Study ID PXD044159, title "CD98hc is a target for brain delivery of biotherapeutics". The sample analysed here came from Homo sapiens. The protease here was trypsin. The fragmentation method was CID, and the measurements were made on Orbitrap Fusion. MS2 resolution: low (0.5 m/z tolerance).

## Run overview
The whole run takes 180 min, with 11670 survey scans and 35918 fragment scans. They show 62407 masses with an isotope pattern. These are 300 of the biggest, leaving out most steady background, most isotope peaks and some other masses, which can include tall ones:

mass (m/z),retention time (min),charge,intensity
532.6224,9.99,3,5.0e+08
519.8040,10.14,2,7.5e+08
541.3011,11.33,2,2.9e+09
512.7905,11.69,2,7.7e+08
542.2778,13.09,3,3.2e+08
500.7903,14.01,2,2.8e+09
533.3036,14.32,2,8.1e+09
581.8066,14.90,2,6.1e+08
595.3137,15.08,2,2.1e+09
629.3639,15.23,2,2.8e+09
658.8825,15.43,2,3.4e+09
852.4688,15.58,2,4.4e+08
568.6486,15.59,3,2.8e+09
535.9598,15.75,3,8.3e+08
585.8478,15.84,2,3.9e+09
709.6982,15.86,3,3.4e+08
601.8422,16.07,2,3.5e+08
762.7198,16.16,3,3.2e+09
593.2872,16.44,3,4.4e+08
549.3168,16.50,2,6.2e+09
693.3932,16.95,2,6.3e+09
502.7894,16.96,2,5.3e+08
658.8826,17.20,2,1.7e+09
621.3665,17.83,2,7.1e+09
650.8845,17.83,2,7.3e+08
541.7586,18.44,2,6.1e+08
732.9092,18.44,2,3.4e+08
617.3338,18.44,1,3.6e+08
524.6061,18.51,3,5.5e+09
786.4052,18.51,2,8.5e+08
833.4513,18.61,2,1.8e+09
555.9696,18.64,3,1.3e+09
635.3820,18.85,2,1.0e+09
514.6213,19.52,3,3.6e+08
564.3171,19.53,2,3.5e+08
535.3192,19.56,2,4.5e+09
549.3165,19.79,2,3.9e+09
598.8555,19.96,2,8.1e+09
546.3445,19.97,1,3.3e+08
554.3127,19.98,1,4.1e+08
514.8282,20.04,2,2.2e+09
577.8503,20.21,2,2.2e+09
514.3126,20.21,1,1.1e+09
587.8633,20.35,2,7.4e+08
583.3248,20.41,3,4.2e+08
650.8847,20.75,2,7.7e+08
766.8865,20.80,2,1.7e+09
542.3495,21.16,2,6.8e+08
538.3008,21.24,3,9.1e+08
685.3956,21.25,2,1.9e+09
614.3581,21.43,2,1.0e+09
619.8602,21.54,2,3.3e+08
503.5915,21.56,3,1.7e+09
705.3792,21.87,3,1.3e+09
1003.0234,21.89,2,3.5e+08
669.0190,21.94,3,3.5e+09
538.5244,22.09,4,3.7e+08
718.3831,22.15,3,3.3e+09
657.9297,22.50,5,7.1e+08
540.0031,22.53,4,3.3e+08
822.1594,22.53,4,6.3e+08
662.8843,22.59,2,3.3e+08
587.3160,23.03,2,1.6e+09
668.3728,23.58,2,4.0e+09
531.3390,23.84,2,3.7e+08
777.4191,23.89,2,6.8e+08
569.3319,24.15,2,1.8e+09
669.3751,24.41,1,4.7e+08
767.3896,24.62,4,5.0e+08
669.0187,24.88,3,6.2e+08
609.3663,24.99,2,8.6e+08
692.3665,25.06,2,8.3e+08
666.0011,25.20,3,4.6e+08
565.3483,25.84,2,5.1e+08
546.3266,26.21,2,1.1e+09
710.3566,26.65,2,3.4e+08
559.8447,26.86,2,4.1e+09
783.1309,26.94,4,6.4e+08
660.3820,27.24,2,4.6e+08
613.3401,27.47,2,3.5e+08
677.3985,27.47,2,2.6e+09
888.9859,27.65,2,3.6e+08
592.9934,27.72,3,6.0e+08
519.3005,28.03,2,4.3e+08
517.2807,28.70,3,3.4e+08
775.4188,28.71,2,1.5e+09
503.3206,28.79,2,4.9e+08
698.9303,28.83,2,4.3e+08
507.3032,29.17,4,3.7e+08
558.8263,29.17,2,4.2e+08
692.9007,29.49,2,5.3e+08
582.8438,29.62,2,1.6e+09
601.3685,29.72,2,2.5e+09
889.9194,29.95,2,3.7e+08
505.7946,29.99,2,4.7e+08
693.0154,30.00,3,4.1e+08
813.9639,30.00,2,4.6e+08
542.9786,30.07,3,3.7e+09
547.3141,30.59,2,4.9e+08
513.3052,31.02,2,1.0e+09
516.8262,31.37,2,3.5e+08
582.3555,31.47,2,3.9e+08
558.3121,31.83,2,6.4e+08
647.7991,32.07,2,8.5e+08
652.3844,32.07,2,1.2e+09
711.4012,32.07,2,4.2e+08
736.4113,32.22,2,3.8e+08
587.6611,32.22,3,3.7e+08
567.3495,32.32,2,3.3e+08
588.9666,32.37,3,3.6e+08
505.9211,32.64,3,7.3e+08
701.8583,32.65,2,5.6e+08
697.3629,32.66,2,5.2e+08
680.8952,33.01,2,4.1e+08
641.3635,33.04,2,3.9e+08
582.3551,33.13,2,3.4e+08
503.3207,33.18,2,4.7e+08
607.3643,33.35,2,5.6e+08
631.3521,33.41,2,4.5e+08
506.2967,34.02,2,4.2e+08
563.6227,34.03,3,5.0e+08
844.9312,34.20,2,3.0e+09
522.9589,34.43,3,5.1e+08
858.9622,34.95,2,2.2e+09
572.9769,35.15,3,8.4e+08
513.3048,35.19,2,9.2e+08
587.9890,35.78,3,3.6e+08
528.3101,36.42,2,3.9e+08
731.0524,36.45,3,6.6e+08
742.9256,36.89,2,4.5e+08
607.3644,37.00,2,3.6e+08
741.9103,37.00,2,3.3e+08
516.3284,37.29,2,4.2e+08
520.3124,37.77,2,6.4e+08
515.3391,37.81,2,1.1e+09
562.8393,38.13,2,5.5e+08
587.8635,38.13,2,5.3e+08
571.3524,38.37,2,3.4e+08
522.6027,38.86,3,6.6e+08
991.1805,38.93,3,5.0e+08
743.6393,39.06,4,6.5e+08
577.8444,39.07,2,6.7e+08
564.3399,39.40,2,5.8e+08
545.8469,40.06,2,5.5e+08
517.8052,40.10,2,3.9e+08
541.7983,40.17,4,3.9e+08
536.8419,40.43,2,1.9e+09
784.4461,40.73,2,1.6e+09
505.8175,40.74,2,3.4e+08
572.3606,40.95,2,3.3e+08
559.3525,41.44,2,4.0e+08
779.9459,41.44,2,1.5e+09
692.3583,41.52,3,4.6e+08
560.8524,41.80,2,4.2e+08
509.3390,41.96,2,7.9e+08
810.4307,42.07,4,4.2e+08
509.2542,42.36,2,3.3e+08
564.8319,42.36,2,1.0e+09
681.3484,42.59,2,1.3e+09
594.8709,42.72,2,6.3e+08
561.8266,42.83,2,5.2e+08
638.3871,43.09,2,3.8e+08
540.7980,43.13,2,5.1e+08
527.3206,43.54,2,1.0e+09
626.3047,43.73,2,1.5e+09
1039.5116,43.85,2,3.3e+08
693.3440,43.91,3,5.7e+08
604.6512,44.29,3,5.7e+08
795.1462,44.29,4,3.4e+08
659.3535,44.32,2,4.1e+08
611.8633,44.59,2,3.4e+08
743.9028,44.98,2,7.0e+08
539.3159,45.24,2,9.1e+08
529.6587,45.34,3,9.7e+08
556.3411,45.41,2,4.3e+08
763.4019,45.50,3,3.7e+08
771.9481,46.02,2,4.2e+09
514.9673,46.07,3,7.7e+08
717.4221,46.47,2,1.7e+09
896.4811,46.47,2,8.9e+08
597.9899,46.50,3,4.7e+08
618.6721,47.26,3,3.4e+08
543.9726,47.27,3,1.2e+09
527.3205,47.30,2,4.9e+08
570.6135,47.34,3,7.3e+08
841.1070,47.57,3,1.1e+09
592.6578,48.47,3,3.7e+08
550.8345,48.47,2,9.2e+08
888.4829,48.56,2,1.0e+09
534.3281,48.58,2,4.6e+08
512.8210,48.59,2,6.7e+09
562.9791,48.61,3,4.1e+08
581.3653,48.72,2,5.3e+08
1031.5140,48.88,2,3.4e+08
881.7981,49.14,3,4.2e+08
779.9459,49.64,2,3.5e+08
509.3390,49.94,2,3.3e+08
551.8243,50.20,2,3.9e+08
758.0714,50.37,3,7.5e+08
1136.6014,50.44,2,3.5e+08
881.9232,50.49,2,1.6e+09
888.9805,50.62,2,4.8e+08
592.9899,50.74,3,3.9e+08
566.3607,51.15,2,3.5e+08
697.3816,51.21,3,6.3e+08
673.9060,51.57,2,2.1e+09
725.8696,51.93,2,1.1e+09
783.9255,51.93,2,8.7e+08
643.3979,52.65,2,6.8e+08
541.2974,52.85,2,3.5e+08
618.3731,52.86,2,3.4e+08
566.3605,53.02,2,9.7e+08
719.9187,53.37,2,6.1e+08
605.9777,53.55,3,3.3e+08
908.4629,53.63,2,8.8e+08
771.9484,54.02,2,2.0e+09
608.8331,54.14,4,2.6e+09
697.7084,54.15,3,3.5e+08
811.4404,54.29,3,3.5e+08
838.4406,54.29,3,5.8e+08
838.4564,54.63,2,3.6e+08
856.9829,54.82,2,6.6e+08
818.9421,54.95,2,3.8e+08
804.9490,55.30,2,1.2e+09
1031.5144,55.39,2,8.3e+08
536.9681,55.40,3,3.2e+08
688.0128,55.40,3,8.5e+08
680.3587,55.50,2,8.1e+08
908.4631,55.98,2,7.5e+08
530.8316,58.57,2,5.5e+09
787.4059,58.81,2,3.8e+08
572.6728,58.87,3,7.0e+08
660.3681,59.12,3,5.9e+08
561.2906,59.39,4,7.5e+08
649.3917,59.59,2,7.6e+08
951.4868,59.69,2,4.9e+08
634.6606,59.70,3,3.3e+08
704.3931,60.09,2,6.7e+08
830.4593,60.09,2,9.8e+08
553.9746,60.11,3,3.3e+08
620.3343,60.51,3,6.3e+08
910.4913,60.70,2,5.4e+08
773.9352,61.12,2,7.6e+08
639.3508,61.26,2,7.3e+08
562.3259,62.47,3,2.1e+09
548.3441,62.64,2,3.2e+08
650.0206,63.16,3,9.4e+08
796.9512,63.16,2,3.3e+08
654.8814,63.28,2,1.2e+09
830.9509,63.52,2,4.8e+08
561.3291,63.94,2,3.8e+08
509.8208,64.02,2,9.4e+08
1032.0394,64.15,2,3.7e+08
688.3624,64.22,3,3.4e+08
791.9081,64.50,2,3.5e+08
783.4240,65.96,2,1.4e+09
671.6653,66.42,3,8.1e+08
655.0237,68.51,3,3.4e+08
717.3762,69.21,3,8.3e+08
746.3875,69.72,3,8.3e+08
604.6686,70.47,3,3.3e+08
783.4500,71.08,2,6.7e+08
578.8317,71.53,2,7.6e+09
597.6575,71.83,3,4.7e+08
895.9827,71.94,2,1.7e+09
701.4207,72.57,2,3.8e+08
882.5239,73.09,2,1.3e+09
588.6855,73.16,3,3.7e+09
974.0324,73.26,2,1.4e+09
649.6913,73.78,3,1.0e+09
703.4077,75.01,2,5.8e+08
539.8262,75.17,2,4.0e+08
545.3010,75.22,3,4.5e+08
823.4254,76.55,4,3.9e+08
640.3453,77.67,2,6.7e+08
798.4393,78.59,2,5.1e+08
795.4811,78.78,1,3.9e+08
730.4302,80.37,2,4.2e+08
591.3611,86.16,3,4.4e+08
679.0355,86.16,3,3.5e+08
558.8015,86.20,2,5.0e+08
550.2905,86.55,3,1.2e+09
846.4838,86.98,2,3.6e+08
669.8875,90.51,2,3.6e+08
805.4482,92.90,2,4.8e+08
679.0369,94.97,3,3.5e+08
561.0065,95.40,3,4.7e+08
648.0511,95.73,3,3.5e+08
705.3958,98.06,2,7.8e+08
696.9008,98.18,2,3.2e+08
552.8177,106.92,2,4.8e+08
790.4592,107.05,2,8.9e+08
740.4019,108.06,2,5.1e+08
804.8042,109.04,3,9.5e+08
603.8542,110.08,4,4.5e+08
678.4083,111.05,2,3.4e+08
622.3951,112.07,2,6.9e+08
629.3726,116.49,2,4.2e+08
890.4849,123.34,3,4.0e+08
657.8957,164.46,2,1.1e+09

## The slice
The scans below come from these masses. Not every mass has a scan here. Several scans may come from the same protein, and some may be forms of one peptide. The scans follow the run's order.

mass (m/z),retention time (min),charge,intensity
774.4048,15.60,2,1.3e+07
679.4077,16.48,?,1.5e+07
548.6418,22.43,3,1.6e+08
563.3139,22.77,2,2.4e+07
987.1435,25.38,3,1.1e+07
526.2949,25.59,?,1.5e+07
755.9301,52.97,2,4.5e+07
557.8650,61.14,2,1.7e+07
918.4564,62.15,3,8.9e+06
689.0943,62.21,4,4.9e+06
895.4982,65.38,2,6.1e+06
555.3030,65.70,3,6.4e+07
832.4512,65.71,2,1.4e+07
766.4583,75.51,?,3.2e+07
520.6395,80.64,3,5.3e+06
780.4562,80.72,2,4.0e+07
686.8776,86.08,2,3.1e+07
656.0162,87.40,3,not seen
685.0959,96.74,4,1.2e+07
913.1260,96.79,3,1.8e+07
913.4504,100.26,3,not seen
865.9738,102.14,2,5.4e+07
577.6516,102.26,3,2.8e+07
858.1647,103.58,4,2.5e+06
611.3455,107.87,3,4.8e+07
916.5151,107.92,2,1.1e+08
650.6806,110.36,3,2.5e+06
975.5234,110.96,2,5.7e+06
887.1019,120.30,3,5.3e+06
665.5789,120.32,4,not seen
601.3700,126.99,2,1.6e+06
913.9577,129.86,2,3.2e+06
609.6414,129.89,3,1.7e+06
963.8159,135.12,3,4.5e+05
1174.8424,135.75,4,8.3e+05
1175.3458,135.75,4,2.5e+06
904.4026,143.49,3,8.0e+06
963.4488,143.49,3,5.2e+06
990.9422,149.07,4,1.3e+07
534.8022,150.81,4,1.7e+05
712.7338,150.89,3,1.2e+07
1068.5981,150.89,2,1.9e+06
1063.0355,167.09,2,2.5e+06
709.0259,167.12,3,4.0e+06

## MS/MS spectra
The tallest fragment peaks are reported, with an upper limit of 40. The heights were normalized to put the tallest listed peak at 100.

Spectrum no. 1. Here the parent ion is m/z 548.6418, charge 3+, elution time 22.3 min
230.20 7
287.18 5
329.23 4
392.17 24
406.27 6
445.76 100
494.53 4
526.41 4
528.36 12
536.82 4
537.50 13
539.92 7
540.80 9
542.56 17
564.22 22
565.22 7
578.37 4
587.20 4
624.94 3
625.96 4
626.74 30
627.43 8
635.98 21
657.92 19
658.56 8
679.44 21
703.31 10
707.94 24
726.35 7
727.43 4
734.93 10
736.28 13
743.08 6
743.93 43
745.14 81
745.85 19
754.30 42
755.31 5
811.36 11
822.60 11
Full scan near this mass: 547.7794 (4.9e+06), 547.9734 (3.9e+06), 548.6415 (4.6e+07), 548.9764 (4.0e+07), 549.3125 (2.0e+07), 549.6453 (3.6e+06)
Rank 1: not identified

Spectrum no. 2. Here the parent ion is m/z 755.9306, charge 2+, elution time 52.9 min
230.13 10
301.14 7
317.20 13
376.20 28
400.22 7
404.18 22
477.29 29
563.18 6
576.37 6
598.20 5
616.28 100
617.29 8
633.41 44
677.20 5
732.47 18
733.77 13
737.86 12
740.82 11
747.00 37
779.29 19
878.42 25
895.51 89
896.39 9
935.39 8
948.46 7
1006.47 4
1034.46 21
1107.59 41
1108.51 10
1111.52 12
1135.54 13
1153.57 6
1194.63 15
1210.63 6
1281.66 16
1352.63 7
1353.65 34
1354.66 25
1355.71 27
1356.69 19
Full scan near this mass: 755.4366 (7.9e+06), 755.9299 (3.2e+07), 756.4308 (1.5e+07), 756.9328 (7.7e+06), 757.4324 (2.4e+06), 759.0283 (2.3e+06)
Rank 1: (tmt)-SSPDYVGVTK(tmt) - confident, 99%
From: Laminin subunit alpha-2 (LAMA2, P24043)
Fragment matches:
477.29,y2
576.37,y3
633.41,y4
732.47,y5
895.51,y6
1107.59,y8
1194.63,y9
317.20,b1
404.18,b2
616.28,b4
779.29,b5
878.42,b6
935.39,b7
1034.46,b8
1135.54,b9
598.20,b4-H2O
1006.47,a8
376.20,y1 or a2
747.00,precursor-H2O 2+
617.29,b4 M+1
896.39,y6 M+1
1108.51,y8 M+1

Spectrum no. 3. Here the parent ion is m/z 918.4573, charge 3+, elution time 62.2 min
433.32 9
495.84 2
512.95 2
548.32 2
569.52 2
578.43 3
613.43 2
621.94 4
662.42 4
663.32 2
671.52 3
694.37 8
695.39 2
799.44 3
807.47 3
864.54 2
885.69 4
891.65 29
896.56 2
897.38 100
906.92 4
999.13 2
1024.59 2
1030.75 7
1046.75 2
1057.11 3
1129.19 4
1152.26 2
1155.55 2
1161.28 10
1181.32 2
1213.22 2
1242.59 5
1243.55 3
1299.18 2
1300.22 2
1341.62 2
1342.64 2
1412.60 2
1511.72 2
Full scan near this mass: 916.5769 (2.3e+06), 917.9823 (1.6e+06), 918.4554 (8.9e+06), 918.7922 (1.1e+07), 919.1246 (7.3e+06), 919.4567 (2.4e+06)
Rank 1: (tmt)-VSYDLGSGM(ox)ASVVSNQNHNDGK(tmt) - confident, 99%
From: Laminin subunit alpha-2 (LAMA2, P24043)
Fragment matches:
433.32,y2
548.32,y3
662.42,y4
799.44,y5
1242.59,y9
621.94,y9 2+
1341.62,y10
671.52,y10 2+
1030.75,y18 2+
694.37,b4
807.47,b5
864.54,b6
1511.72,b13
1046.75,b18 2+
1161.28,b20 2+
663.32,y4 M+1
695.39,b4 M+1
1243.55,y9 M+1
1342.64,y10 M+1

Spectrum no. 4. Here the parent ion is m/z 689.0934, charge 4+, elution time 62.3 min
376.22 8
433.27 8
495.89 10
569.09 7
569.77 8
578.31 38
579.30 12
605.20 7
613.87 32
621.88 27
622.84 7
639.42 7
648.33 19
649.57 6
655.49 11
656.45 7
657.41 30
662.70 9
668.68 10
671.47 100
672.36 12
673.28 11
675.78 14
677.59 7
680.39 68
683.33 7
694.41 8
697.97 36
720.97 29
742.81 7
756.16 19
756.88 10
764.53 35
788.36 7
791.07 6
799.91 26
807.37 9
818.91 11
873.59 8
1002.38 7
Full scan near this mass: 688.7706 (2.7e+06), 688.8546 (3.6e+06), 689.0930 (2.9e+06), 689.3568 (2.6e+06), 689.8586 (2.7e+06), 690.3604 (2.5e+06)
The same neutral mass as scan 3, in a different charge state and at about the same time. Shared peaks include scan 3's b4, b5, y2, y9 2+ and y10 2+.
Rank 1: (tmt)-VSYDLGSGM(ox)ASVVSNQNHNDGK(tmt) - confident, 99%
From: Laminin subunit alpha-2 (LAMA2, P24043)
Fragment matches:
376.22,y1
433.27,y2
621.88,y9 2+
671.47,y10 2+
720.97,y11 2+
764.53,y12 2+
873.59,y14 2+
694.41,b4
807.37,b5
613.87,b10 2+
657.41,b11 2+
756.88,b13 2+
648.33,b11-H2O 2+
697.97,b12-H2O 2+
578.31,y8 2+ or b9 2+
799.91,y13 2+ or b14 2+

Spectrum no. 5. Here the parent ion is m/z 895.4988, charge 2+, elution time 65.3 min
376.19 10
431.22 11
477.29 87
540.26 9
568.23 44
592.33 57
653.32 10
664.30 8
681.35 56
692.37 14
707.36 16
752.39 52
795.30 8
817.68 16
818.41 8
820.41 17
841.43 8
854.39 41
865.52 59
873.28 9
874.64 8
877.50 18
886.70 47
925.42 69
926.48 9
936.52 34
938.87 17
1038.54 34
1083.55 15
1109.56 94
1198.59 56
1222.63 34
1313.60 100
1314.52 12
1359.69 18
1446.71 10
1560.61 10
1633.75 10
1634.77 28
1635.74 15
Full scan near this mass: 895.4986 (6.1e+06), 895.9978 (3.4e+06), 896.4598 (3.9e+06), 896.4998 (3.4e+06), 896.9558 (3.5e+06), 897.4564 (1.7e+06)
Rank 1: (tmt)-NSHIAIAFDDTK(tmt) - confident, 99%
From: Laminin subunit alpha-2 (LAMA2, P24043)
Fragment matches:
376.19,y1
477.29,y2
592.33,y3
707.36,y4
854.39,y5
925.42,y6
1038.54,y7
1109.56,y8
1222.63,y9
1359.69,y10
1446.71,y11
431.22,b2
568.23,b3
681.35,b4
752.39,b5
865.52,b6
936.52,b7
1083.55,b8
1198.59,b9
1313.60,b10
664.30,b4-NH3
540.26,a3
653.32,a4
886.70,precursor-H2O 2+
926.48,y6 M+1
1314.52,b10 M+1

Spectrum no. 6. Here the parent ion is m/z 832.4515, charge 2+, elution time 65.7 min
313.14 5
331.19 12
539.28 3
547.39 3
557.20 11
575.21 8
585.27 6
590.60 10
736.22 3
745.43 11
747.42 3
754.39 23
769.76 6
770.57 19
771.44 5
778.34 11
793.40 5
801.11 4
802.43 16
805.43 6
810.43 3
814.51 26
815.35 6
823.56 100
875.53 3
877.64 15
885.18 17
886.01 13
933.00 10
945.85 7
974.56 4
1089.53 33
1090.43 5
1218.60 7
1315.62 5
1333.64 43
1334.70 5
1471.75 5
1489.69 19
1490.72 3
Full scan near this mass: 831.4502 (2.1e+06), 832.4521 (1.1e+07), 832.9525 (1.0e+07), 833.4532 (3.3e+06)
Rank 1: (tmt)-GIFTVQVDEN(deam)RR - confident, 99%
From: Laminin subunit alpha-2 (LAMA2, P24043)
Fragment matches:
331.19,y2
575.21,y4
547.39,b3
747.42,b5
875.53,b6
974.56,b7
1089.53,b8
1218.60,b9
1333.64,b10
1489.69,b11
745.43,b11 2+
313.14,y2-H2O
557.20,y4-H2O
1315.62,b10-H2O
1471.75,b11-H2O
823.56,precursor-H2O 2+
1090.43,b8 M+1
1334.70,b10 M+1
1490.72,b11 M+1

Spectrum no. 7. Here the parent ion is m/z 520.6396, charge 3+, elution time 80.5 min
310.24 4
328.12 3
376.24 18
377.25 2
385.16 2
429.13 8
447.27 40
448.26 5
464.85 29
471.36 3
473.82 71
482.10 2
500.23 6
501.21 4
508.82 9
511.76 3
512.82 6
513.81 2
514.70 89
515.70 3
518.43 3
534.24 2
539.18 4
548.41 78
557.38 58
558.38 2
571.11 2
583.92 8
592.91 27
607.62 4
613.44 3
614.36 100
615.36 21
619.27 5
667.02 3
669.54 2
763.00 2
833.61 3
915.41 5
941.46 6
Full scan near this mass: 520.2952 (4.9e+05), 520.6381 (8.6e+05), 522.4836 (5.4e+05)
Rank 1: (tmt)-LSAIPN(deam)DTAAK(tmt) - fairly confident, 95%
From: Laminin subunit alpha-2 (LAMA2, P24043)
Fragment matches:
376.24,y1
447.27,y2
518.43,y3
619.27,y4
310.24,y4 2+
473.82,y7 2+
614.36,b4
941.46,b7
471.36,b7 2+
557.38,b9 2+
592.91,b10 2+
429.13,y2-H2O
464.85,y7-H2O 2+
512.82,b8-H2O 2+
548.41,b9-H2O 2+
583.92,b10-H2O 2+
514.70,precursor-H2O 3+
377.25,y1 M+1
448.26,y2 M+1
615.36,b4 M+1

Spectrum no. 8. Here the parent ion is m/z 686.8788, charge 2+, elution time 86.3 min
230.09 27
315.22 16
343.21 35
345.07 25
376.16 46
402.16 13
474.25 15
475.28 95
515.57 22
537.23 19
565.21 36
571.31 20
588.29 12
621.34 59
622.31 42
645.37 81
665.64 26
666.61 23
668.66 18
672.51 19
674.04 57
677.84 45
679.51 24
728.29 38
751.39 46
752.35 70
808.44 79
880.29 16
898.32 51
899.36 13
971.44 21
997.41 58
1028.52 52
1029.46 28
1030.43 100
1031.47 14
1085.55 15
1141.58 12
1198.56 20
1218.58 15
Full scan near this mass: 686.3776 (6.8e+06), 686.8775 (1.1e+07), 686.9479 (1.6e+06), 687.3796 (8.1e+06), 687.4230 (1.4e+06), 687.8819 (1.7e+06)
Rank 1: C(cam)ALGYYGIVK(tmt) - confident, 99%
From: Laminin subunit alpha-2 (LAMA2, P24043)
Fragment matches:
376.16,y1
475.28,y2
588.29,y3
645.37,y4
808.44,y5
971.44,y6
1028.52,y7
1141.58,y8
345.07,b3
402.16,b4
565.21,b5
728.29,b6
898.32,b8
997.41,b9
880.29,b8-H2O
571.31,y3-NH3 or y8 2+
677.84,precursor-H2O 2+
899.36,b8 M+1
1029.46,y7 M+1

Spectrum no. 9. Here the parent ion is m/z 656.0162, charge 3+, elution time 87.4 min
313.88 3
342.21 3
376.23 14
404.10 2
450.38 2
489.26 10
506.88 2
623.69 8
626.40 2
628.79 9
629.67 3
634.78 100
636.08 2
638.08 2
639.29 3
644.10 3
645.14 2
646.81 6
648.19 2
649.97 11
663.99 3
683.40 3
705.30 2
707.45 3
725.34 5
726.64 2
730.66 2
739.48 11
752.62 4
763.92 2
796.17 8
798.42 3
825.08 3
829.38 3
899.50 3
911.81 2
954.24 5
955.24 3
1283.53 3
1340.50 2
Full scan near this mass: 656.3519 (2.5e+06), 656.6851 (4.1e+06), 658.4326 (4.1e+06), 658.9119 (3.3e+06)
Rank 1: (tmt)-DFM(ox)SVELTDGHIK(tmt) - confident, 99%
From: Laminin subunit alpha-2 (LAMA2, P24043)
Fragment matches:
376.23,y1
489.26,y2
626.40,y3
313.88,y3 2+
683.40,y4
342.21,y4 2+
798.42,y5
899.50,y6
450.38,y6 2+
506.88,y7 2+
639.29,b3
954.24,b6
1283.53,b9
1340.50,b10
739.48,b11 2+
649.97,precursor-H2O 3+
955.24,b6 M+1

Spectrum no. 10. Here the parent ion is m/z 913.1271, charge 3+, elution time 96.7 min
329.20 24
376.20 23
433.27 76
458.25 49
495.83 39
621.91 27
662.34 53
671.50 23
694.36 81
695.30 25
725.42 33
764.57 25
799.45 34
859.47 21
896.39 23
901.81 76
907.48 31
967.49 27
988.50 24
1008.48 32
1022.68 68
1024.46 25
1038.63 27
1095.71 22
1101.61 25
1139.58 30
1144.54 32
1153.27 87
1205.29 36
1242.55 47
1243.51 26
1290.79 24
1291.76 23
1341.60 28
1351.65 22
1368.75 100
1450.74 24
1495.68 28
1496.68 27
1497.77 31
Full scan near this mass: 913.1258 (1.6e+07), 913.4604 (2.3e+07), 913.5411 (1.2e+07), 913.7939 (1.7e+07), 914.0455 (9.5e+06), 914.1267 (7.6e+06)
Compared with scan 4, this peptide measures about 15.99 Da lighter. Shared peaks include that scan's b4, y1, y2, y9 2+, y10 2+ and y12 2+.
Rank 1: (tmt)-VSYDLGSGMASVVSNQNHNDGK(tmt) - confident, 99%
From: Laminin subunit alpha-2 (LAMA2, P24043)
Fragment matches:
376.20,y1
433.27,y2
662.34,y4
799.45,y5
1242.55,y9
621.91,y9 2+
1341.60,y10
671.50,y10 2+
764.57,y12 2+
1022.68,y18 2+
1205.29,y21 2+
329.20,b1
694.36,b4
1008.48,b8
1139.58,b9
1495.68,b13
1038.63,b18 2+
1095.71,b19 2+
1153.27,b20 2+
896.39,y6-NH3
1024.46,y7-NH3
907.48,precursor-H2O 3+
695.30,b4 M+1
1243.51,y9 M+1
1496.68,b13 M+1

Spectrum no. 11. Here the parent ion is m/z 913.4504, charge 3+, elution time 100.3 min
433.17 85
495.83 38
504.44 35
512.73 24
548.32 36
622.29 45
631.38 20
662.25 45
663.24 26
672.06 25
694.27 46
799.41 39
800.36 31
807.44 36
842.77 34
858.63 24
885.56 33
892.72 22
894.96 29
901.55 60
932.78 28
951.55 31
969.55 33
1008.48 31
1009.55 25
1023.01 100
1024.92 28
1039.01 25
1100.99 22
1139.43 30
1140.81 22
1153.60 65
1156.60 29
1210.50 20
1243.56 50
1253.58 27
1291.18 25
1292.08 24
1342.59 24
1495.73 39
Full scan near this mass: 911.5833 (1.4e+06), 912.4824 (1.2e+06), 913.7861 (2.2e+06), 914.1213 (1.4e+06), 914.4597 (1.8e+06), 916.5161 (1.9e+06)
Relative to scan 10, this peptide measures about 0.97 Da heavier. The peaks in common include that scan's b13, b18 2+, b20 2+, y2, y4, y5, y9 2+ and y18 2+.
Rank 1: (tmt)-VSYDLGSGMASVVSNQN(deam)HNDGK(tmt) - tentative, 60%; alternatively (tmt)-VSYDLGSGMASVVSNQ(deam)NHNDGK(tmt) - doubtful, 20%; alternatively (tmt)-VSYDLGSGMASVVSN(deam)QNHNDGK(tmt) - doubtful, 15%
Localization is not certain.
From: Laminin subunit alpha-2 (LAMA2, P24043)
Fragment matches for the first candidate:
433.17,y2
548.32,y3
662.25,y4
799.41,y5
1156.60,y8
1243.56,y9
622.29,y9 2+
1342.59,y10
672.06,y10 2+
1023.01,y18 2+
694.27,b4
807.44,b5
951.55,b7
1008.48,b8
1139.43,b9
1210.50,b10
1495.73,b13
1039.01,b18 2+
1153.60,b20 2+
663.24,y4 M+1
1009.55,b8 M+1

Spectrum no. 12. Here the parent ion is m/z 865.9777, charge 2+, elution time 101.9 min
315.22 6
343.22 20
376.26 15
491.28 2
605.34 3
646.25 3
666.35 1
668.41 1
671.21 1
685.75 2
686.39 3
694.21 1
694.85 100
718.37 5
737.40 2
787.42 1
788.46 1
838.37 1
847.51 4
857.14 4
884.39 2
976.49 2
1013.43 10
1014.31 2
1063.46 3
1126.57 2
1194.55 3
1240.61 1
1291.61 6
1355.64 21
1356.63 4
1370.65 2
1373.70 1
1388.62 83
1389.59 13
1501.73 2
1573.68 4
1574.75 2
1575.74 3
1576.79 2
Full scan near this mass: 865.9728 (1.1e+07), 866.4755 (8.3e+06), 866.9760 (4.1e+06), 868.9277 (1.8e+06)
Rank 1: (tmt)-LPPMSEELNDK(tmt) - confident, 99%
From: Laminin subunit alpha-2 (LAMA2, P24043)
Fragment matches:
376.26,y1
491.28,y2
605.34,y3
718.37,y4
847.51,y5
1063.46,y7
1194.55,y8
1291.61,y9
646.25,y9 2+
1388.62,y10
694.85,y10 2+
343.22,b1
668.41,b4
884.39,b6
1013.43,b7
1126.57,b8
1240.61,b9
1355.64,b10
1370.65,y10-H2O
685.75,y10-H2O 2+
737.40,b5-H2O
315.22,a1
857.14,precursor-H2O 2+
1014.31,b7 M+1
1356.63,b10 M+1
1389.59,y10 M+1

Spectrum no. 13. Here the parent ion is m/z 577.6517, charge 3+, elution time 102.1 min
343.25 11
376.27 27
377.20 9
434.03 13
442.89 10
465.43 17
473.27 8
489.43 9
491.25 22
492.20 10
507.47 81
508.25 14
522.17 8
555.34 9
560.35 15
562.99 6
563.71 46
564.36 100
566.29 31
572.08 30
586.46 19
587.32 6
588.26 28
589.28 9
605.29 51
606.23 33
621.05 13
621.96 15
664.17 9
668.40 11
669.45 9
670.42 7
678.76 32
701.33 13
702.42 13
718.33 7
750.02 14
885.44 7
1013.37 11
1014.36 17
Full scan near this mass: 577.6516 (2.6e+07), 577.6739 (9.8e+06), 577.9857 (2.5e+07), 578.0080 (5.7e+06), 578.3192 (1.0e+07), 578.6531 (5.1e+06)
The same neutral mass as scan 12, in a different charge state and at about the same time. Recurring here: that scan's b1, b4, b7, y1, y2, y3 and y4.
Rank 1: (tmt)-LPPMSEELNDK(tmt) - confident, 99%
From: Laminin subunit alpha-2 (LAMA2, P24043)
Fragment matches:
376.27,y1
491.25,y2
605.29,y3
718.33,y4
343.25,b1
668.40,b4
442.89,b6 2+
1013.37,b7
507.47,b7 2+
563.71,b8 2+
621.05,b9 2+
678.76,b10 2+
473.27,y2-H2O
588.26,y3-NH3
701.33,y4-NH3
377.20,y1 M+1
492.20,y2 M+1
589.28,y3-NH3 M+1

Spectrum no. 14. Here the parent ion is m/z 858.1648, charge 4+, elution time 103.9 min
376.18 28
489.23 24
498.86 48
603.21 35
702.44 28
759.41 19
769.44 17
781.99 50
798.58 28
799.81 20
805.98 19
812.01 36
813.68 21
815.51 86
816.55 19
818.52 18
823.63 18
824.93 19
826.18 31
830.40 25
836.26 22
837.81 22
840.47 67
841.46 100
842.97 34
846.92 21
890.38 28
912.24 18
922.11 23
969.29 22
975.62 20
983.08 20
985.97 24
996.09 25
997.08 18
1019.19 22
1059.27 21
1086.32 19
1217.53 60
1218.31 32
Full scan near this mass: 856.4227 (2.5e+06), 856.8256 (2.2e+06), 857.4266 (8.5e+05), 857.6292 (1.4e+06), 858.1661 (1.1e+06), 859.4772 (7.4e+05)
Rank 1: unidentified

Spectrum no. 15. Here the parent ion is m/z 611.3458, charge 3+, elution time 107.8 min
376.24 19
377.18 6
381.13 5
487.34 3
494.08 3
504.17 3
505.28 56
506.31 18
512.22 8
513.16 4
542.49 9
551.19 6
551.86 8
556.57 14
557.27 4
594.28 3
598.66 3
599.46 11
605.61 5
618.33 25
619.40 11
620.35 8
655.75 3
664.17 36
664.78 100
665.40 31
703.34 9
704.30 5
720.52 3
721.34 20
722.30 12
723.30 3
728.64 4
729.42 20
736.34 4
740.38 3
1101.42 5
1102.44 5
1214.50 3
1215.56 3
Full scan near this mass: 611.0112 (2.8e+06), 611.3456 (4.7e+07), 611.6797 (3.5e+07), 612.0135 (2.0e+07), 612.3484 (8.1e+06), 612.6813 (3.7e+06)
Rank 1: (tmt)-GTTMTPPADLIEK(tmt) - confident, 99%
From: Laminin subunit alpha-2 (LAMA2, P24043)
Fragment matches:
376.24,y1
505.28,y2
618.33,y3
556.57,y8 2+
721.34,b5
1101.42,b9
551.19,b9 2+
1214.50,b10
664.78,b11 2+
487.34,y2-H2O
703.34,b5-H2O
542.49,b9-H2O 2+
377.18,y1 M+1
506.31,y2 M+1
619.40,y3 M+1
722.30,b5 M+1
1102.44,b9 M+1

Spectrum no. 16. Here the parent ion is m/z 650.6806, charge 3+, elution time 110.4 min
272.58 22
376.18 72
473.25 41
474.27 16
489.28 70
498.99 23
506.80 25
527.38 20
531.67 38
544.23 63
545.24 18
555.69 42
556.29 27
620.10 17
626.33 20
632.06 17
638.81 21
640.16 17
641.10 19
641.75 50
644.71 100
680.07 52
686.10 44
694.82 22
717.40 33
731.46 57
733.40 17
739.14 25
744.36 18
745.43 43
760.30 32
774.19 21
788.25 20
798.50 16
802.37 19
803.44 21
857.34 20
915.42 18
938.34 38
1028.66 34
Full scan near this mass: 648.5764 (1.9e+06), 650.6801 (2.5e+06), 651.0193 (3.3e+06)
Compared with scan 9, the neutral mass is about 16.01 Da lighter. The peaks in common include that scan's y1, y2, y3, y5 and y7 2+. Shifted by that mass, divided by the ion's charge: that scan's b6 to 938.34, b11 2+ to 731.46.
Rank 1: (tmt)-DFMSVELTDGHIK(tmt) - fairly confident, 90%
From: Laminin subunit alpha-2 (LAMA2, P24043)
Fragment matches:
376.18,y1
489.28,y2
626.33,y3
798.50,y5
506.80,y7 2+
803.44,y12 2+
938.34,b6
731.46,b11 2+
788.25,b12 2+
644.71,precursor-H2O 3+

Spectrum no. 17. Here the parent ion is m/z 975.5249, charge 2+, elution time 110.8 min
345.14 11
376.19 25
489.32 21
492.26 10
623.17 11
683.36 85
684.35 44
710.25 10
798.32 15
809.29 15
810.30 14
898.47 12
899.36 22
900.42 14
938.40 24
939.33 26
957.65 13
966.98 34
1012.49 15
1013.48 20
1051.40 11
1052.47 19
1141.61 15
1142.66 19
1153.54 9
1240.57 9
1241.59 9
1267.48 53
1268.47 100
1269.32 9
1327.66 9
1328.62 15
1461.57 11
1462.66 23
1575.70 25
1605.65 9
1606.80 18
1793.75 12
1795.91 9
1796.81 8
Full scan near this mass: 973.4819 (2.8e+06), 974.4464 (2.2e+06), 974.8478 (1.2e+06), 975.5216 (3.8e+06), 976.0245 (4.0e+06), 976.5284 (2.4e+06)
Same neutral mass as scan 16, in a different charge state and at about the same time. Shared peaks include scan 16's b6, y1, y2 and y5.
Rank 1: (tmt)-DFMSVELTDGHIK(tmt) - confident, 99%
From: Laminin subunit alpha-2 (LAMA2, P24043)
Fragment matches:
376.19,y1
489.32,y2
683.36,y4
798.32,y5
899.36,y6
1012.49,y7
1141.61,y8
1240.57,y9
1327.66,y10
1605.65,y12
345.14,b1
492.26,b2
623.17,b3
710.25,b4
809.29,b5
938.40,b6
1051.40,b7
1267.48,b9
1461.57,b11
684.35,y4 M+1
900.42,y6 M+1
1241.59,y9 M+1

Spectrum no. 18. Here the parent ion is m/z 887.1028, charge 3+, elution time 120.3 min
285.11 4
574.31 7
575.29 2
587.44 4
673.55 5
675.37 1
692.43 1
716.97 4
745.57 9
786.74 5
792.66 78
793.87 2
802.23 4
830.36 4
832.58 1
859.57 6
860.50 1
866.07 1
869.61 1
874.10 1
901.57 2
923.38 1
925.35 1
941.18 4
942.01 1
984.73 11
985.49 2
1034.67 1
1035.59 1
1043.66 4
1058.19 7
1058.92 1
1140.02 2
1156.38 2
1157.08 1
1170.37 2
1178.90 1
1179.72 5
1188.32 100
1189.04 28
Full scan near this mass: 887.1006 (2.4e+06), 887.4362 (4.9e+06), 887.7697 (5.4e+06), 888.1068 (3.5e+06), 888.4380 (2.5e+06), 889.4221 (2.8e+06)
Rank 1: NGLPYFSYDLGSGDTHTM(ox)IPTK(tmt) - fairly confident, 95%
From: Laminin subunit alpha-2 (LAMA2, P24043)
Fragment matches:
574.31,y3
587.44,y8 2+
673.55,y10 2+
716.97,y11 2+
745.57,y12 2+
802.23,y13 2+
859.57,y14 2+
941.18,y15 2+
984.73,y16 2+
1058.19,y17 2+
1140.02,y18 2+
1188.32,y19 2+
792.66,y19 3+
830.36,y20 3+
285.11,b3
1043.66,b19 2+
575.29,y3 M+1

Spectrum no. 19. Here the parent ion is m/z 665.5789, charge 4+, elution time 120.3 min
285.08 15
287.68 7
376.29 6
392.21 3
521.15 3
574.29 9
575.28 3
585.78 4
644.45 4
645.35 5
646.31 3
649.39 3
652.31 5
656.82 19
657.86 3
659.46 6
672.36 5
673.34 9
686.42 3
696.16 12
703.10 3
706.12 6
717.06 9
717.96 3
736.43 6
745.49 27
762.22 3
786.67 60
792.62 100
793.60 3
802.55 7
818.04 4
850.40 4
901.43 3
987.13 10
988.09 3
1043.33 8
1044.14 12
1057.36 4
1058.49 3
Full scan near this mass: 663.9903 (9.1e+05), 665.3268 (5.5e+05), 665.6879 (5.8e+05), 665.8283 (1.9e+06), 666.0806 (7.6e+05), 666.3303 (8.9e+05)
Same neutral mass as scan 18, in a different charge state and at about the same time. The peaks in common include scan 18's b3, b19 2+, y3, y10 2+, y11 2+, y12 2+ and y19 3+.
Rank 1: NGLPYFSYDLGSGDTHTM(ox)IPTK(tmt) - confident, 98%
From: Laminin subunit alpha-2 (LAMA2, P24043)
Fragment matches:
376.29,y1
574.29,y3
287.68,y3 2+
673.34,y10 2+
717.06,y11 2+
745.49,y12 2+
656.82,y16 3+
792.62,y19 3+
285.08,b3
1057.36,b9
686.42,b13 2+
987.13,b18 2+
1043.33,b19 2+
762.22,b7-NH3
786.67,y19-H2O 3+ or y19-NH3 3+
575.28,y3 M+1
1058.49,b9 M+1

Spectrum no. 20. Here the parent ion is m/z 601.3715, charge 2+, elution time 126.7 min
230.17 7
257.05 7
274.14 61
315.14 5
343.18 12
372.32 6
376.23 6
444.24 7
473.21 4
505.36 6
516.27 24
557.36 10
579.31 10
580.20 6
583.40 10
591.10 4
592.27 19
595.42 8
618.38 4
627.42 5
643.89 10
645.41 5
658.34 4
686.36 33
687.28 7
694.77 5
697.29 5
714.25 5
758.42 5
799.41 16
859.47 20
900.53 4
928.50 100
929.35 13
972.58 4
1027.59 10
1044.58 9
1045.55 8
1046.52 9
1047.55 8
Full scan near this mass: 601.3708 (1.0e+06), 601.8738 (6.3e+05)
Rank 1: (tmt)-LTIELEVR - confident, 99%
From: Laminin subunit alpha-2 (LAMA2, P24043)
Fragment matches:
274.14,y2
516.27,y4
645.41,y5
758.42,y6
859.47,y7
343.18,b1
444.24,b2
557.36,b3
686.36,b4
799.41,b5
928.50,b6
1027.59,b7
257.05,y2-NH3
627.42,y5-H2O
315.14,a1
658.34,a4
900.53,a6
592.27,precursor-H2O 2+
687.28,b4 M+1
929.35,b6 M+1

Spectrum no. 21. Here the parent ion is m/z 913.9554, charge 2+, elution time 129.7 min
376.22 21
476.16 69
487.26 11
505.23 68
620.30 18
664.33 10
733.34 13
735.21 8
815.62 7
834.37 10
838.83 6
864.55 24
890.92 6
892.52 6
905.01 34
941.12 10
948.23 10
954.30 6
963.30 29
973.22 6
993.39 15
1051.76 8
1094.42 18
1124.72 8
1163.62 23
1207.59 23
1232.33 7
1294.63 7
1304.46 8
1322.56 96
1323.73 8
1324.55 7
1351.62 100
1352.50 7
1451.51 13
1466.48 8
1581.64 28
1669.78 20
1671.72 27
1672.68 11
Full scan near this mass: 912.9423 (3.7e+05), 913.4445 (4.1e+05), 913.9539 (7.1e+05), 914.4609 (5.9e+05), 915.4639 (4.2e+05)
Rank 1: (tmt)-MDGMGIEMIDEK(tmt) - confident, 99%
From: Laminin subunit alpha-2 (LAMA2, P24043)
Fragment matches:
376.22,y1
620.30,y3
733.34,y4
864.55,y5
993.39,y6
1163.62,y8
1294.63,y9
1351.62,y10
476.16,b2
664.33,b4
834.37,b6
963.30,b7
1094.42,b8
1207.59,b9
1322.56,b10
1451.51,b11
487.26,y2-H2O
1304.46,b10-H2O
505.23,y2 or a3
905.01,precursor-H2O 2+
1323.73,b10 M+1
1352.50,y10 M+1

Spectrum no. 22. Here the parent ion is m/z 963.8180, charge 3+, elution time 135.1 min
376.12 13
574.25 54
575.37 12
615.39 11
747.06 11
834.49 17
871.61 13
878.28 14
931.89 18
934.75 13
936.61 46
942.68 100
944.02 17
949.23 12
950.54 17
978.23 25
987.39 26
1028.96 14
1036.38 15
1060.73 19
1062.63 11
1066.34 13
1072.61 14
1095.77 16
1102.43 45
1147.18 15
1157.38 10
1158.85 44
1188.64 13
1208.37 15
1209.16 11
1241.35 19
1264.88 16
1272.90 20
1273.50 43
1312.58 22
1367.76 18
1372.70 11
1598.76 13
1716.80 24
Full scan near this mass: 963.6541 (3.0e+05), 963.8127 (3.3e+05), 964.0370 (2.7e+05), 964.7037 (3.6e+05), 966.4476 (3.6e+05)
Rank 1: (tmt)-N(deam)GLPYFSYDLGSGDTHTM(ox)IPTK(tmt) - doubtful, 25%; alternatively something unlisted - leaning, 75%
From: Laminin subunit alpha-2 (LAMA2, P24043), if the peptide is right
Fragment matches:
376.12,y1
574.25,y3
834.49,y5
1072.61,y7
1273.50,y21 2+
1716.80,b14
978.23,b16 2+
1028.96,b17 2+
1102.43,b18 2+
1158.85,b19 2+
1372.70,a10
575.37,y3 M+1

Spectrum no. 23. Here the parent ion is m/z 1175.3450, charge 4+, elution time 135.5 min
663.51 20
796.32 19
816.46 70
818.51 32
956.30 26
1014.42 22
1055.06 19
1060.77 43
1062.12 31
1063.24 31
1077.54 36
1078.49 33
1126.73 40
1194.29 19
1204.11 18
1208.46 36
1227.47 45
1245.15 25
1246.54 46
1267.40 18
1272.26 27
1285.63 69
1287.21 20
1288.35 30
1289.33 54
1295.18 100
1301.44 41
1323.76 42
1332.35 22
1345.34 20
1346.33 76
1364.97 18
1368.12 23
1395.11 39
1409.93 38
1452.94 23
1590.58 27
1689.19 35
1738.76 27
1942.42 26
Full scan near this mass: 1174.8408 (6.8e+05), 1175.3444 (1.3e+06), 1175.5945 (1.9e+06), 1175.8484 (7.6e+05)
Rank 1: (tmt)-HRIELTVDGNQVEAQSPNPASTSADTNDPVFVGGFPDDLK(tmt) selected as M+2 - tentative, 45%; alternatively (tmt)-HRIELTVDGNQVEAQSPN(deam)PASTSADTNDPVFVGGFPDDLK(tmt) selected as M+1 - doubtful, 15%; alternatively something unlisted - tentative, 40%
The 1 Da shift has two readings: isotope or deamidation.
From: Laminin subunit alpha-2 (LAMA2, P24043), if the peptide is right
Fragment matches for the first candidate:
816.46,y5
1077.54,y8
1323.76,y10
1062.12,y18 2+
1452.94,y26 2+
796.32,b20 3+ or b12 2+
1364.97,b10 or b37 3+

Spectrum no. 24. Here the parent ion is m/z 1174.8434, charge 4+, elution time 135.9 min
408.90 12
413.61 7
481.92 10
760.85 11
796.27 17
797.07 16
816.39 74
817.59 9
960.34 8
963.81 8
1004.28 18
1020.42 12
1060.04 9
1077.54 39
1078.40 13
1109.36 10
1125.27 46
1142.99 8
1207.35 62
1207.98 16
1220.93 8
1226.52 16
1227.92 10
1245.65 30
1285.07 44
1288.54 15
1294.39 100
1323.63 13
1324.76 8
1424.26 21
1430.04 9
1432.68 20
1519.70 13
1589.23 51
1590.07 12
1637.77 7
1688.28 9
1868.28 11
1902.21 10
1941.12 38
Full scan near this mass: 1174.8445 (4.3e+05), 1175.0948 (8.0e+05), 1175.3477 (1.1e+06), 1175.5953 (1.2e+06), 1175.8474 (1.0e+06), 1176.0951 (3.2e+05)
Rank 1: (tmt)-HRIELTVDGNQVEAQSPNPASTSADTNDPVFVGGFPDDLK(tmt) - fairly confident, 90%
From: Laminin subunit alpha-2 (LAMA2, P24043)
Fragment matches:
816.39,y5
408.90,y5 2+
1020.42,y7
1077.54,y8
1323.63,y10
1519.70,y12
760.85,y12 2+
960.34,b15 2+
1004.28,b16 2+
1109.36,b18 2+
1424.26,b25 2+
1589.23,b28 2+
1060.04,b28 3+
1637.77,b29 2+
1125.27,b30 3+
1207.35,b32 3+
1226.52,b33 3+
1941.12,b35 2+
1294.39,b35 3+
796.27,b12 2+ or b20 3+
1078.40,y8 M+1
1324.76,y10 M+1

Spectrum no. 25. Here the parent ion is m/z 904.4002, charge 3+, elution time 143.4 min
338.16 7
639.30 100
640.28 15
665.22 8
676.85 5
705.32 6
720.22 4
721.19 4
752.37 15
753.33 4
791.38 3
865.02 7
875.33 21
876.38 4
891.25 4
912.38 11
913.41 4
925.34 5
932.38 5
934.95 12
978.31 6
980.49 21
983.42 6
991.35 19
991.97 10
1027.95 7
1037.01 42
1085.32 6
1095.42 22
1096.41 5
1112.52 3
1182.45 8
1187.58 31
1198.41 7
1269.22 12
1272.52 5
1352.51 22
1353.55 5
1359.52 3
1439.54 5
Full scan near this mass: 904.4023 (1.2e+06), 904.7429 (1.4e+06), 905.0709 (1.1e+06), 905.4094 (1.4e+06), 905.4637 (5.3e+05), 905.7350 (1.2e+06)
Rank 1: (tmt)-C(cam)DC(cam)PLGYSGLSC(cam)EAC(cam)LPGFYR - confident, 99%
From: Laminin subunit alpha-2 (LAMA2, P24043)
Fragment matches:
338.16,y2
639.30,y5
752.37,y6
912.38,y7
983.42,y8
1112.52,y9
1272.52,y10
1359.52,y11
665.22,b3
875.33,b5
932.38,b6
1095.42,b7
1182.45,b8
1352.51,b10
676.85,b10 2+
1439.54,b11
720.22,b11 2+
865.02,b13 2+
980.49,b15 2+
1037.01,b16 2+
1085.32,b17 2+
1187.58,b19 2+
1269.22,b20 2+
791.38,b12-H2O 2+
891.25,b14-H2O 2+
1027.95,b16-H2O 2+
640.28,y5 M+1
753.33,y6 M+1
876.38,b5 M+1
913.41,y7 M+1
1096.41,b7 M+1
1353.55,b10 M+1

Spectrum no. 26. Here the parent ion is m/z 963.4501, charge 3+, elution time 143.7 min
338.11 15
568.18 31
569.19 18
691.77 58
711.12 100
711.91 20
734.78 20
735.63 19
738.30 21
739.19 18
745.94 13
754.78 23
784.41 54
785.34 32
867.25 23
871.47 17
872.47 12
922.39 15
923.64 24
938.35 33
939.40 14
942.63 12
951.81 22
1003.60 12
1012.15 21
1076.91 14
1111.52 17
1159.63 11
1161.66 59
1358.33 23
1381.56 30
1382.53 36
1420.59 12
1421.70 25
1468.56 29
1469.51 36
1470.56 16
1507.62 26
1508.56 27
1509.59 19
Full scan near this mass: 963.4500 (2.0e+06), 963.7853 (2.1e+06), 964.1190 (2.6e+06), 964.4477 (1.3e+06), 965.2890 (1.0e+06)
Rank 1: (tmt)-AC(cam)PLISSSNNFSPSC(cam)VAEGLDDYR - fairly confident, 90%
From: Laminin subunit alpha-2 (LAMA2, P24043)
Fragment matches:
338.11,y2
568.18,y4
738.30,y6
867.25,y7
938.35,y8
1381.56,y12
691.77,y12 2+
1468.56,y13
734.78,y13 2+
922.39,y16 2+
784.41,b5
871.47,b6
1159.63,b9
1420.59,b11
1507.62,b12
754.78,b12 2+
785.34,b5 M+1
872.47,b6 M+1
939.40,y8 M+1
1508.56,b12 M+1

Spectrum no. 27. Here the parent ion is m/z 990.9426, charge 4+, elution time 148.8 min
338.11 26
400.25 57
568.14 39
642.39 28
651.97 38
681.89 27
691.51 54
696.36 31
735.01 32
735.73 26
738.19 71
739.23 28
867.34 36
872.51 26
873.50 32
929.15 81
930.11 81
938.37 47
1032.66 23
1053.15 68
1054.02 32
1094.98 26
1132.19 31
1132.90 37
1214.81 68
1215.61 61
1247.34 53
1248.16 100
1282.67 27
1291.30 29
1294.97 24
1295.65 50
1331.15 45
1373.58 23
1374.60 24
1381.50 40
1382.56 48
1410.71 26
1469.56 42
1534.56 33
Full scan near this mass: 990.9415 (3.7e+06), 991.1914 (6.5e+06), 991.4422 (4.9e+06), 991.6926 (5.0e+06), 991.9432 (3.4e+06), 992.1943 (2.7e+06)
Against scan 26, the neutral mass is about 1072.41 Da heavier. The peaks in common include scan 26's y2, y4, y6, y7, y8, y12, y12 2+ and y13 2+.
Rank 1: (tmt)-GLPNDC(cam)QQC(cam)AC(cam)PLISSSNNFSPSC(cam)VAEGLDDYR - fairly confident, 90%
From: Laminin subunit alpha-2 (LAMA2, P24043)
Fragment matches:
338.11,y2
568.14,y4
738.19,y6
867.34,y7
938.37,y8
1381.50,y12
691.51,y12 2+
735.01,y13 2+
1053.15,y19 2+
1214.81,y22 2+
1294.97,y23 2+
400.25,b2
1373.58,b10
872.51,b13 2+
1247.34,b20 2+
1382.56,b23 2+
739.23,y6 M+1

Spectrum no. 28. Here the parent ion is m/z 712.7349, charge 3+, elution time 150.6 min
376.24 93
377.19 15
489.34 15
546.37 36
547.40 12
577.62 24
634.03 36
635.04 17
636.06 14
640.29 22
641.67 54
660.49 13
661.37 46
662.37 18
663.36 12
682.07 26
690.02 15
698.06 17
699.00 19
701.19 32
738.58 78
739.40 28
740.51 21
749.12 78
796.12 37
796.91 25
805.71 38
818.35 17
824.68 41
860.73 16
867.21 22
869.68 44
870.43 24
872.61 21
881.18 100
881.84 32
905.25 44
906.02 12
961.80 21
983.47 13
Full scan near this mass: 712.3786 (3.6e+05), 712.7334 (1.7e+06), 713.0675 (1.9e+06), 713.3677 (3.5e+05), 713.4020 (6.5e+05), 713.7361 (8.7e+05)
Rank 1: DVLAQITELHQNLDGLK(tmt) - confident, 99%
From: Laminin subunit alpha-2 (LAMA2, P24043)
Fragment matches:
376.24,y1
489.34,y2
546.37,y3
661.37,y4
577.62,y8 2+
634.03,y9 2+
749.12,y11 2+
805.71,y12 2+
869.68,y13 2+
905.25,y14 2+
961.80,y15 2+
641.67,y15 3+
640.29,b6
983.47,b9
682.07,b12 2+
738.58,b13 2+
796.12,b14 2+
824.68,b15 2+
881.18,b16 2+
377.19,y1 M+1
547.40,y3 M+1
662.37,y4 M+1

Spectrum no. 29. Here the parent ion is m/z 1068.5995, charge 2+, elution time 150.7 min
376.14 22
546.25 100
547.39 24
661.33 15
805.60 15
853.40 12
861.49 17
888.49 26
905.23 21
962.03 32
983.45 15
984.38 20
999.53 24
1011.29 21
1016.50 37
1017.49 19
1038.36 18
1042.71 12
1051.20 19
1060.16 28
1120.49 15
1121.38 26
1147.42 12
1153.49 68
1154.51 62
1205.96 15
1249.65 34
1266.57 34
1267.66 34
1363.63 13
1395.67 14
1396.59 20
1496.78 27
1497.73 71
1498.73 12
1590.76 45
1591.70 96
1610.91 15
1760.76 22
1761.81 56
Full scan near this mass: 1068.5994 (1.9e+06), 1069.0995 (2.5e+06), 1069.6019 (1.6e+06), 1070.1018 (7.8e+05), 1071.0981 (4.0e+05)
The same neutral mass as scan 28, at another charge and at about the same time. Shared peaks include scan 28's b9, y1, y3, y4, y12 2+, y14 2+ and y15 2+.
Rank 1: DVLAQITELHQNLDGLK(tmt) - confident, 99%
From: Laminin subunit alpha-2 (LAMA2, P24043)
Fragment matches:
376.14,y1
546.25,y3
661.33,y4
888.49,y6
1016.50,y7
1153.49,y8
1266.57,y9
1395.67,y10
1496.78,y11
805.60,y12 2+
905.23,y14 2+
962.03,y15 2+
1011.29,y16 2+
983.45,b9
1120.49,b10
1590.76,b14
1760.76,b16
999.53,y7-NH3
853.40,b8-NH3
547.39,y3 M+1
1017.49,y7 M+1
1154.51,y8 M+1
1267.66,y9 M+1

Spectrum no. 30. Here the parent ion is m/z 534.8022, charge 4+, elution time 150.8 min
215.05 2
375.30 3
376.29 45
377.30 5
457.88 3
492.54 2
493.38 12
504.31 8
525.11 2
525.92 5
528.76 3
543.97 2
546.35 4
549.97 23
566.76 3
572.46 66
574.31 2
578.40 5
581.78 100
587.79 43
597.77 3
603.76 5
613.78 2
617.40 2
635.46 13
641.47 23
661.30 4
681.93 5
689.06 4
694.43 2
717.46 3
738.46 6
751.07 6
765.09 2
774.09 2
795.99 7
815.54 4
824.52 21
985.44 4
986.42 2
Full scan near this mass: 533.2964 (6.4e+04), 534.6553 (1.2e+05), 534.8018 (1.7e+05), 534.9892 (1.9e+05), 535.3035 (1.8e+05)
Same neutral mass as scan 28, at another charge and at about the same time. Recurring here: scan 28's b12 2+, b13 2+, b14 2+, b15 2+, y1, y3, y4 and y15 3+.
Rank 1: DVLAQITELHQNLDGLK(tmt) - fairly confident, 85%; alternatively something unlisted - doubtful, 15%
From: Laminin subunit alpha-2 (LAMA2, P24043)
Fragment matches:
376.29,y1
546.35,y3
661.30,y4
641.47,y15 3+
215.05,b2
492.54,b9 2+
681.93,b12 2+
738.46,b13 2+
795.99,b14 2+
824.52,b15 2+
635.46,y15-H2O 3+
815.54,b15-H2O 2+
377.30,y1 M+1

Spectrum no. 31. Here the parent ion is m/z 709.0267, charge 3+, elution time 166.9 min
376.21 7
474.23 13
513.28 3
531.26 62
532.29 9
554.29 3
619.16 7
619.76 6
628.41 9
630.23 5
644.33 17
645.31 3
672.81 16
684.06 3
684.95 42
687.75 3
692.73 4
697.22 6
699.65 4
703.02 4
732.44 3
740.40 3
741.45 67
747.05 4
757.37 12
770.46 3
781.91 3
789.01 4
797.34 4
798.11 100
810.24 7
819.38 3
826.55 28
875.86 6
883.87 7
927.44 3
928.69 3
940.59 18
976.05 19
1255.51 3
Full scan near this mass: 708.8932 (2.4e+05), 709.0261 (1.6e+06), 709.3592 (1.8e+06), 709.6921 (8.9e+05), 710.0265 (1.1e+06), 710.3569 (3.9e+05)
Rank 1: (tmt)-VFC(cam)GDEC(cam)TGLLLGDLAR - fairly confident, 90%
From: Laminin subunit alpha-2 (LAMA2, P24043)
Fragment matches:
474.23,y4
531.26,y5
644.33,y6
757.37,y7
927.44,y9
1255.51,b9
628.41,b9 2+
684.95,b10 2+
741.45,b11 2+
798.11,b12 2+
826.55,b13 2+
883.87,b14 2+
940.59,b15 2+
976.05,b16 2+
513.28,y5-H2O
740.40,y7-NH3
732.44,b11-H2O 2+
789.01,b12-H2O 2+
532.29,y5 M+1
645.31,y6 M+1

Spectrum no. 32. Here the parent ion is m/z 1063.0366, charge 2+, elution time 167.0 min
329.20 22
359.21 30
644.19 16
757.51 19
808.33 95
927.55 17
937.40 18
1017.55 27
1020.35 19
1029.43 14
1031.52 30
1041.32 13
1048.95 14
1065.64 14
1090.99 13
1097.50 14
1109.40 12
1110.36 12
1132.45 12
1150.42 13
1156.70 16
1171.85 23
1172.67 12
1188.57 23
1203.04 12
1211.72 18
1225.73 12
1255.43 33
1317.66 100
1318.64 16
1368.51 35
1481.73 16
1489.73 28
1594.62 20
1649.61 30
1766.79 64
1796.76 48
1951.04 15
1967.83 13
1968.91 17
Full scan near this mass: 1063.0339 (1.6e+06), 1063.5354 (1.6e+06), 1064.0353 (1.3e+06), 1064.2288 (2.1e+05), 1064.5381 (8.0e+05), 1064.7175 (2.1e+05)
Same neutral mass as scan 31, at another charge and at about the same time. Recurring here: scan 31's b9, y6, y7 and y9.
Rank 1: (tmt)-VFC(cam)GDEC(cam)TGLLLGDLAR - confident, 99%
From: Laminin subunit alpha-2 (LAMA2, P24043)
Fragment matches:
359.21,y3
644.19,y6
757.51,y7
927.55,y9
1188.57,y11
1317.66,y12
1489.73,y14
1649.61,y15
1796.76,y16
329.20,b1
808.33,b5
937.40,b6
1097.50,b7
1255.43,b9
1368.51,b10
1481.73,b11
1594.62,b12
1766.79,b14
1951.04,b16
1318.64,y12 M+1

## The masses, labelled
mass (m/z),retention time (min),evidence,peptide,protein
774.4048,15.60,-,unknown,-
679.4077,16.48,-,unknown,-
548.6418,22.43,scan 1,unknown,-
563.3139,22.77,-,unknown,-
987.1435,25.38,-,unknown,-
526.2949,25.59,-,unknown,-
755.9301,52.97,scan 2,(tmt)-SSPDYVGVTK(tmt),LAMA2
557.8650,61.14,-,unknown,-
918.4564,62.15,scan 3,(tmt)-VSYDLGSGM(ox)ASVVSNQNHNDGK(tmt),LAMA2
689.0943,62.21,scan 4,(tmt)-VSYDLGSGM(ox)ASVVSNQNHNDGK(tmt),LAMA2
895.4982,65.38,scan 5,(tmt)-NSHIAIAFDDTK(tmt),LAMA2
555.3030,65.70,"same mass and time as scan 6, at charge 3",(tmt)-GIFTVQVDEN(deam)RR,LAMA2
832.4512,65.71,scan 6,(tmt)-GIFTVQVDEN(deam)RR,LAMA2
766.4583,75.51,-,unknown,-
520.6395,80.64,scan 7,(tmt)-LSAIPN(deam)DTAAK(tmt),LAMA2
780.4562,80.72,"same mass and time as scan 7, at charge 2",(tmt)-LSAIPN(deam)DTAAK(tmt),LAMA2
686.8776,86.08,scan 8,C(cam)ALGYYGIVK(tmt),LAMA2
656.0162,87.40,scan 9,(tmt)-DFM(ox)SVELTDGHIK(tmt),LAMA2
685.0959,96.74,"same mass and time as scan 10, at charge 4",(tmt)-VSYDLGSGMASVVSNQNHNDGK(tmt),LAMA2
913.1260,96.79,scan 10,(tmt)-VSYDLGSGMASVVSNQNHNDGK(tmt),LAMA2
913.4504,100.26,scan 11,(tmt)-VSYDLGSGMASVVSNQN(deam)HNDGK(tmt) (site uncertain),LAMA2
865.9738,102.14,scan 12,(tmt)-LPPMSEELNDK(tmt),LAMA2
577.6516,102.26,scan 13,(tmt)-LPPMSEELNDK(tmt),LAMA2
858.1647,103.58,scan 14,unknown,-
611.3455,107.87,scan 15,(tmt)-GTTMTPPADLIEK(tmt),LAMA2
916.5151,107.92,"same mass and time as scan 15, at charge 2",(tmt)-GTTMTPPADLIEK(tmt),LAMA2
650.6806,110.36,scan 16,(tmt)-DFMSVELTDGHIK(tmt),LAMA2
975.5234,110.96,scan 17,(tmt)-DFMSVELTDGHIK(tmt),LAMA2
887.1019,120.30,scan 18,NGLPYFSYDLGSGDTHTM(ox)IPTK(tmt),LAMA2
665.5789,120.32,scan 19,NGLPYFSYDLGSGDTHTM(ox)IPTK(tmt),LAMA2
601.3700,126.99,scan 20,(tmt)-LTIELEVR,LAMA2
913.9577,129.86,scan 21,(tmt)-MDGMGIEMIDEK(tmt),LAMA2
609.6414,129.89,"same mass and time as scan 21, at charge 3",(tmt)-MDGMGIEMIDEK(tmt),LAMA2
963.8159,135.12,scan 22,(tmt)-N(deam)GLPYFSYDLGSGDTHTM(ox)IPTK(tmt) (only a guess),"LAMA2, if the peptide is right"
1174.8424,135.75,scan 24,(tmt)-HRIELTVDGNQVEAQSPNPASTSADTNDPVFVGGFPDDLK(tmt),LAMA2
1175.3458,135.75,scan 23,(tmt)-HRIELTVDGNQVEAQSPNPASTSADTNDPVFVGGFPDDLK(tmt) selected as M+2 (only a guess),"LAMA2, if the peptide is right"
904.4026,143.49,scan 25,(tmt)-C(cam)DC(cam)PLGYSGLSC(cam)EAC(cam)LPGFYR,LAMA2
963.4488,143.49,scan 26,(tmt)-AC(cam)PLISSSNNFSPSC(cam)VAEGLDDYR,LAMA2
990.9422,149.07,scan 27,(tmt)-GLPNDC(cam)QQC(cam)AC(cam)PLISSSNNFSPSC(cam)VAEGLDDYR,LAMA2
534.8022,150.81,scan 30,DVLAQITELHQNLDGLK(tmt),LAMA2
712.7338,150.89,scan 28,DVLAQITELHQNLDGLK(tmt),LAMA2
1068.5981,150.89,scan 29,DVLAQITELHQNLDGLK(tmt),LAMA2
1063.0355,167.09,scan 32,(tmt)-VFC(cam)GDEC(cam)TGLLLGDLAR,LAMA2
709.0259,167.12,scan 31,(tmt)-VFC(cam)GDEC(cam)TGLLLGDLAR,LAMA2

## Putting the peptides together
- Scans 2, 3, 4, 5, 6, 7, 8, 9, 10, 11, 12, 13, 15, 16, 17, 18, 19, 20, 21, 24, 25, 26, 27, 28, 29, 30, 31 and 32: 18 peptides of Laminin subunit alpha-2 (LAMA2, P24043). These scans cover residues 1367-1400, 1451-1493, 1572-1588, 1863-1873, 2023-2033, 2050-2066, 2387-2421, 2510-2519, 2633-2644, 2771-2782, 2787-2794, 2820-2841, 2985-2996 and 3035-3074 of its 3122 residues. Scans 22 and 23 may belong here too.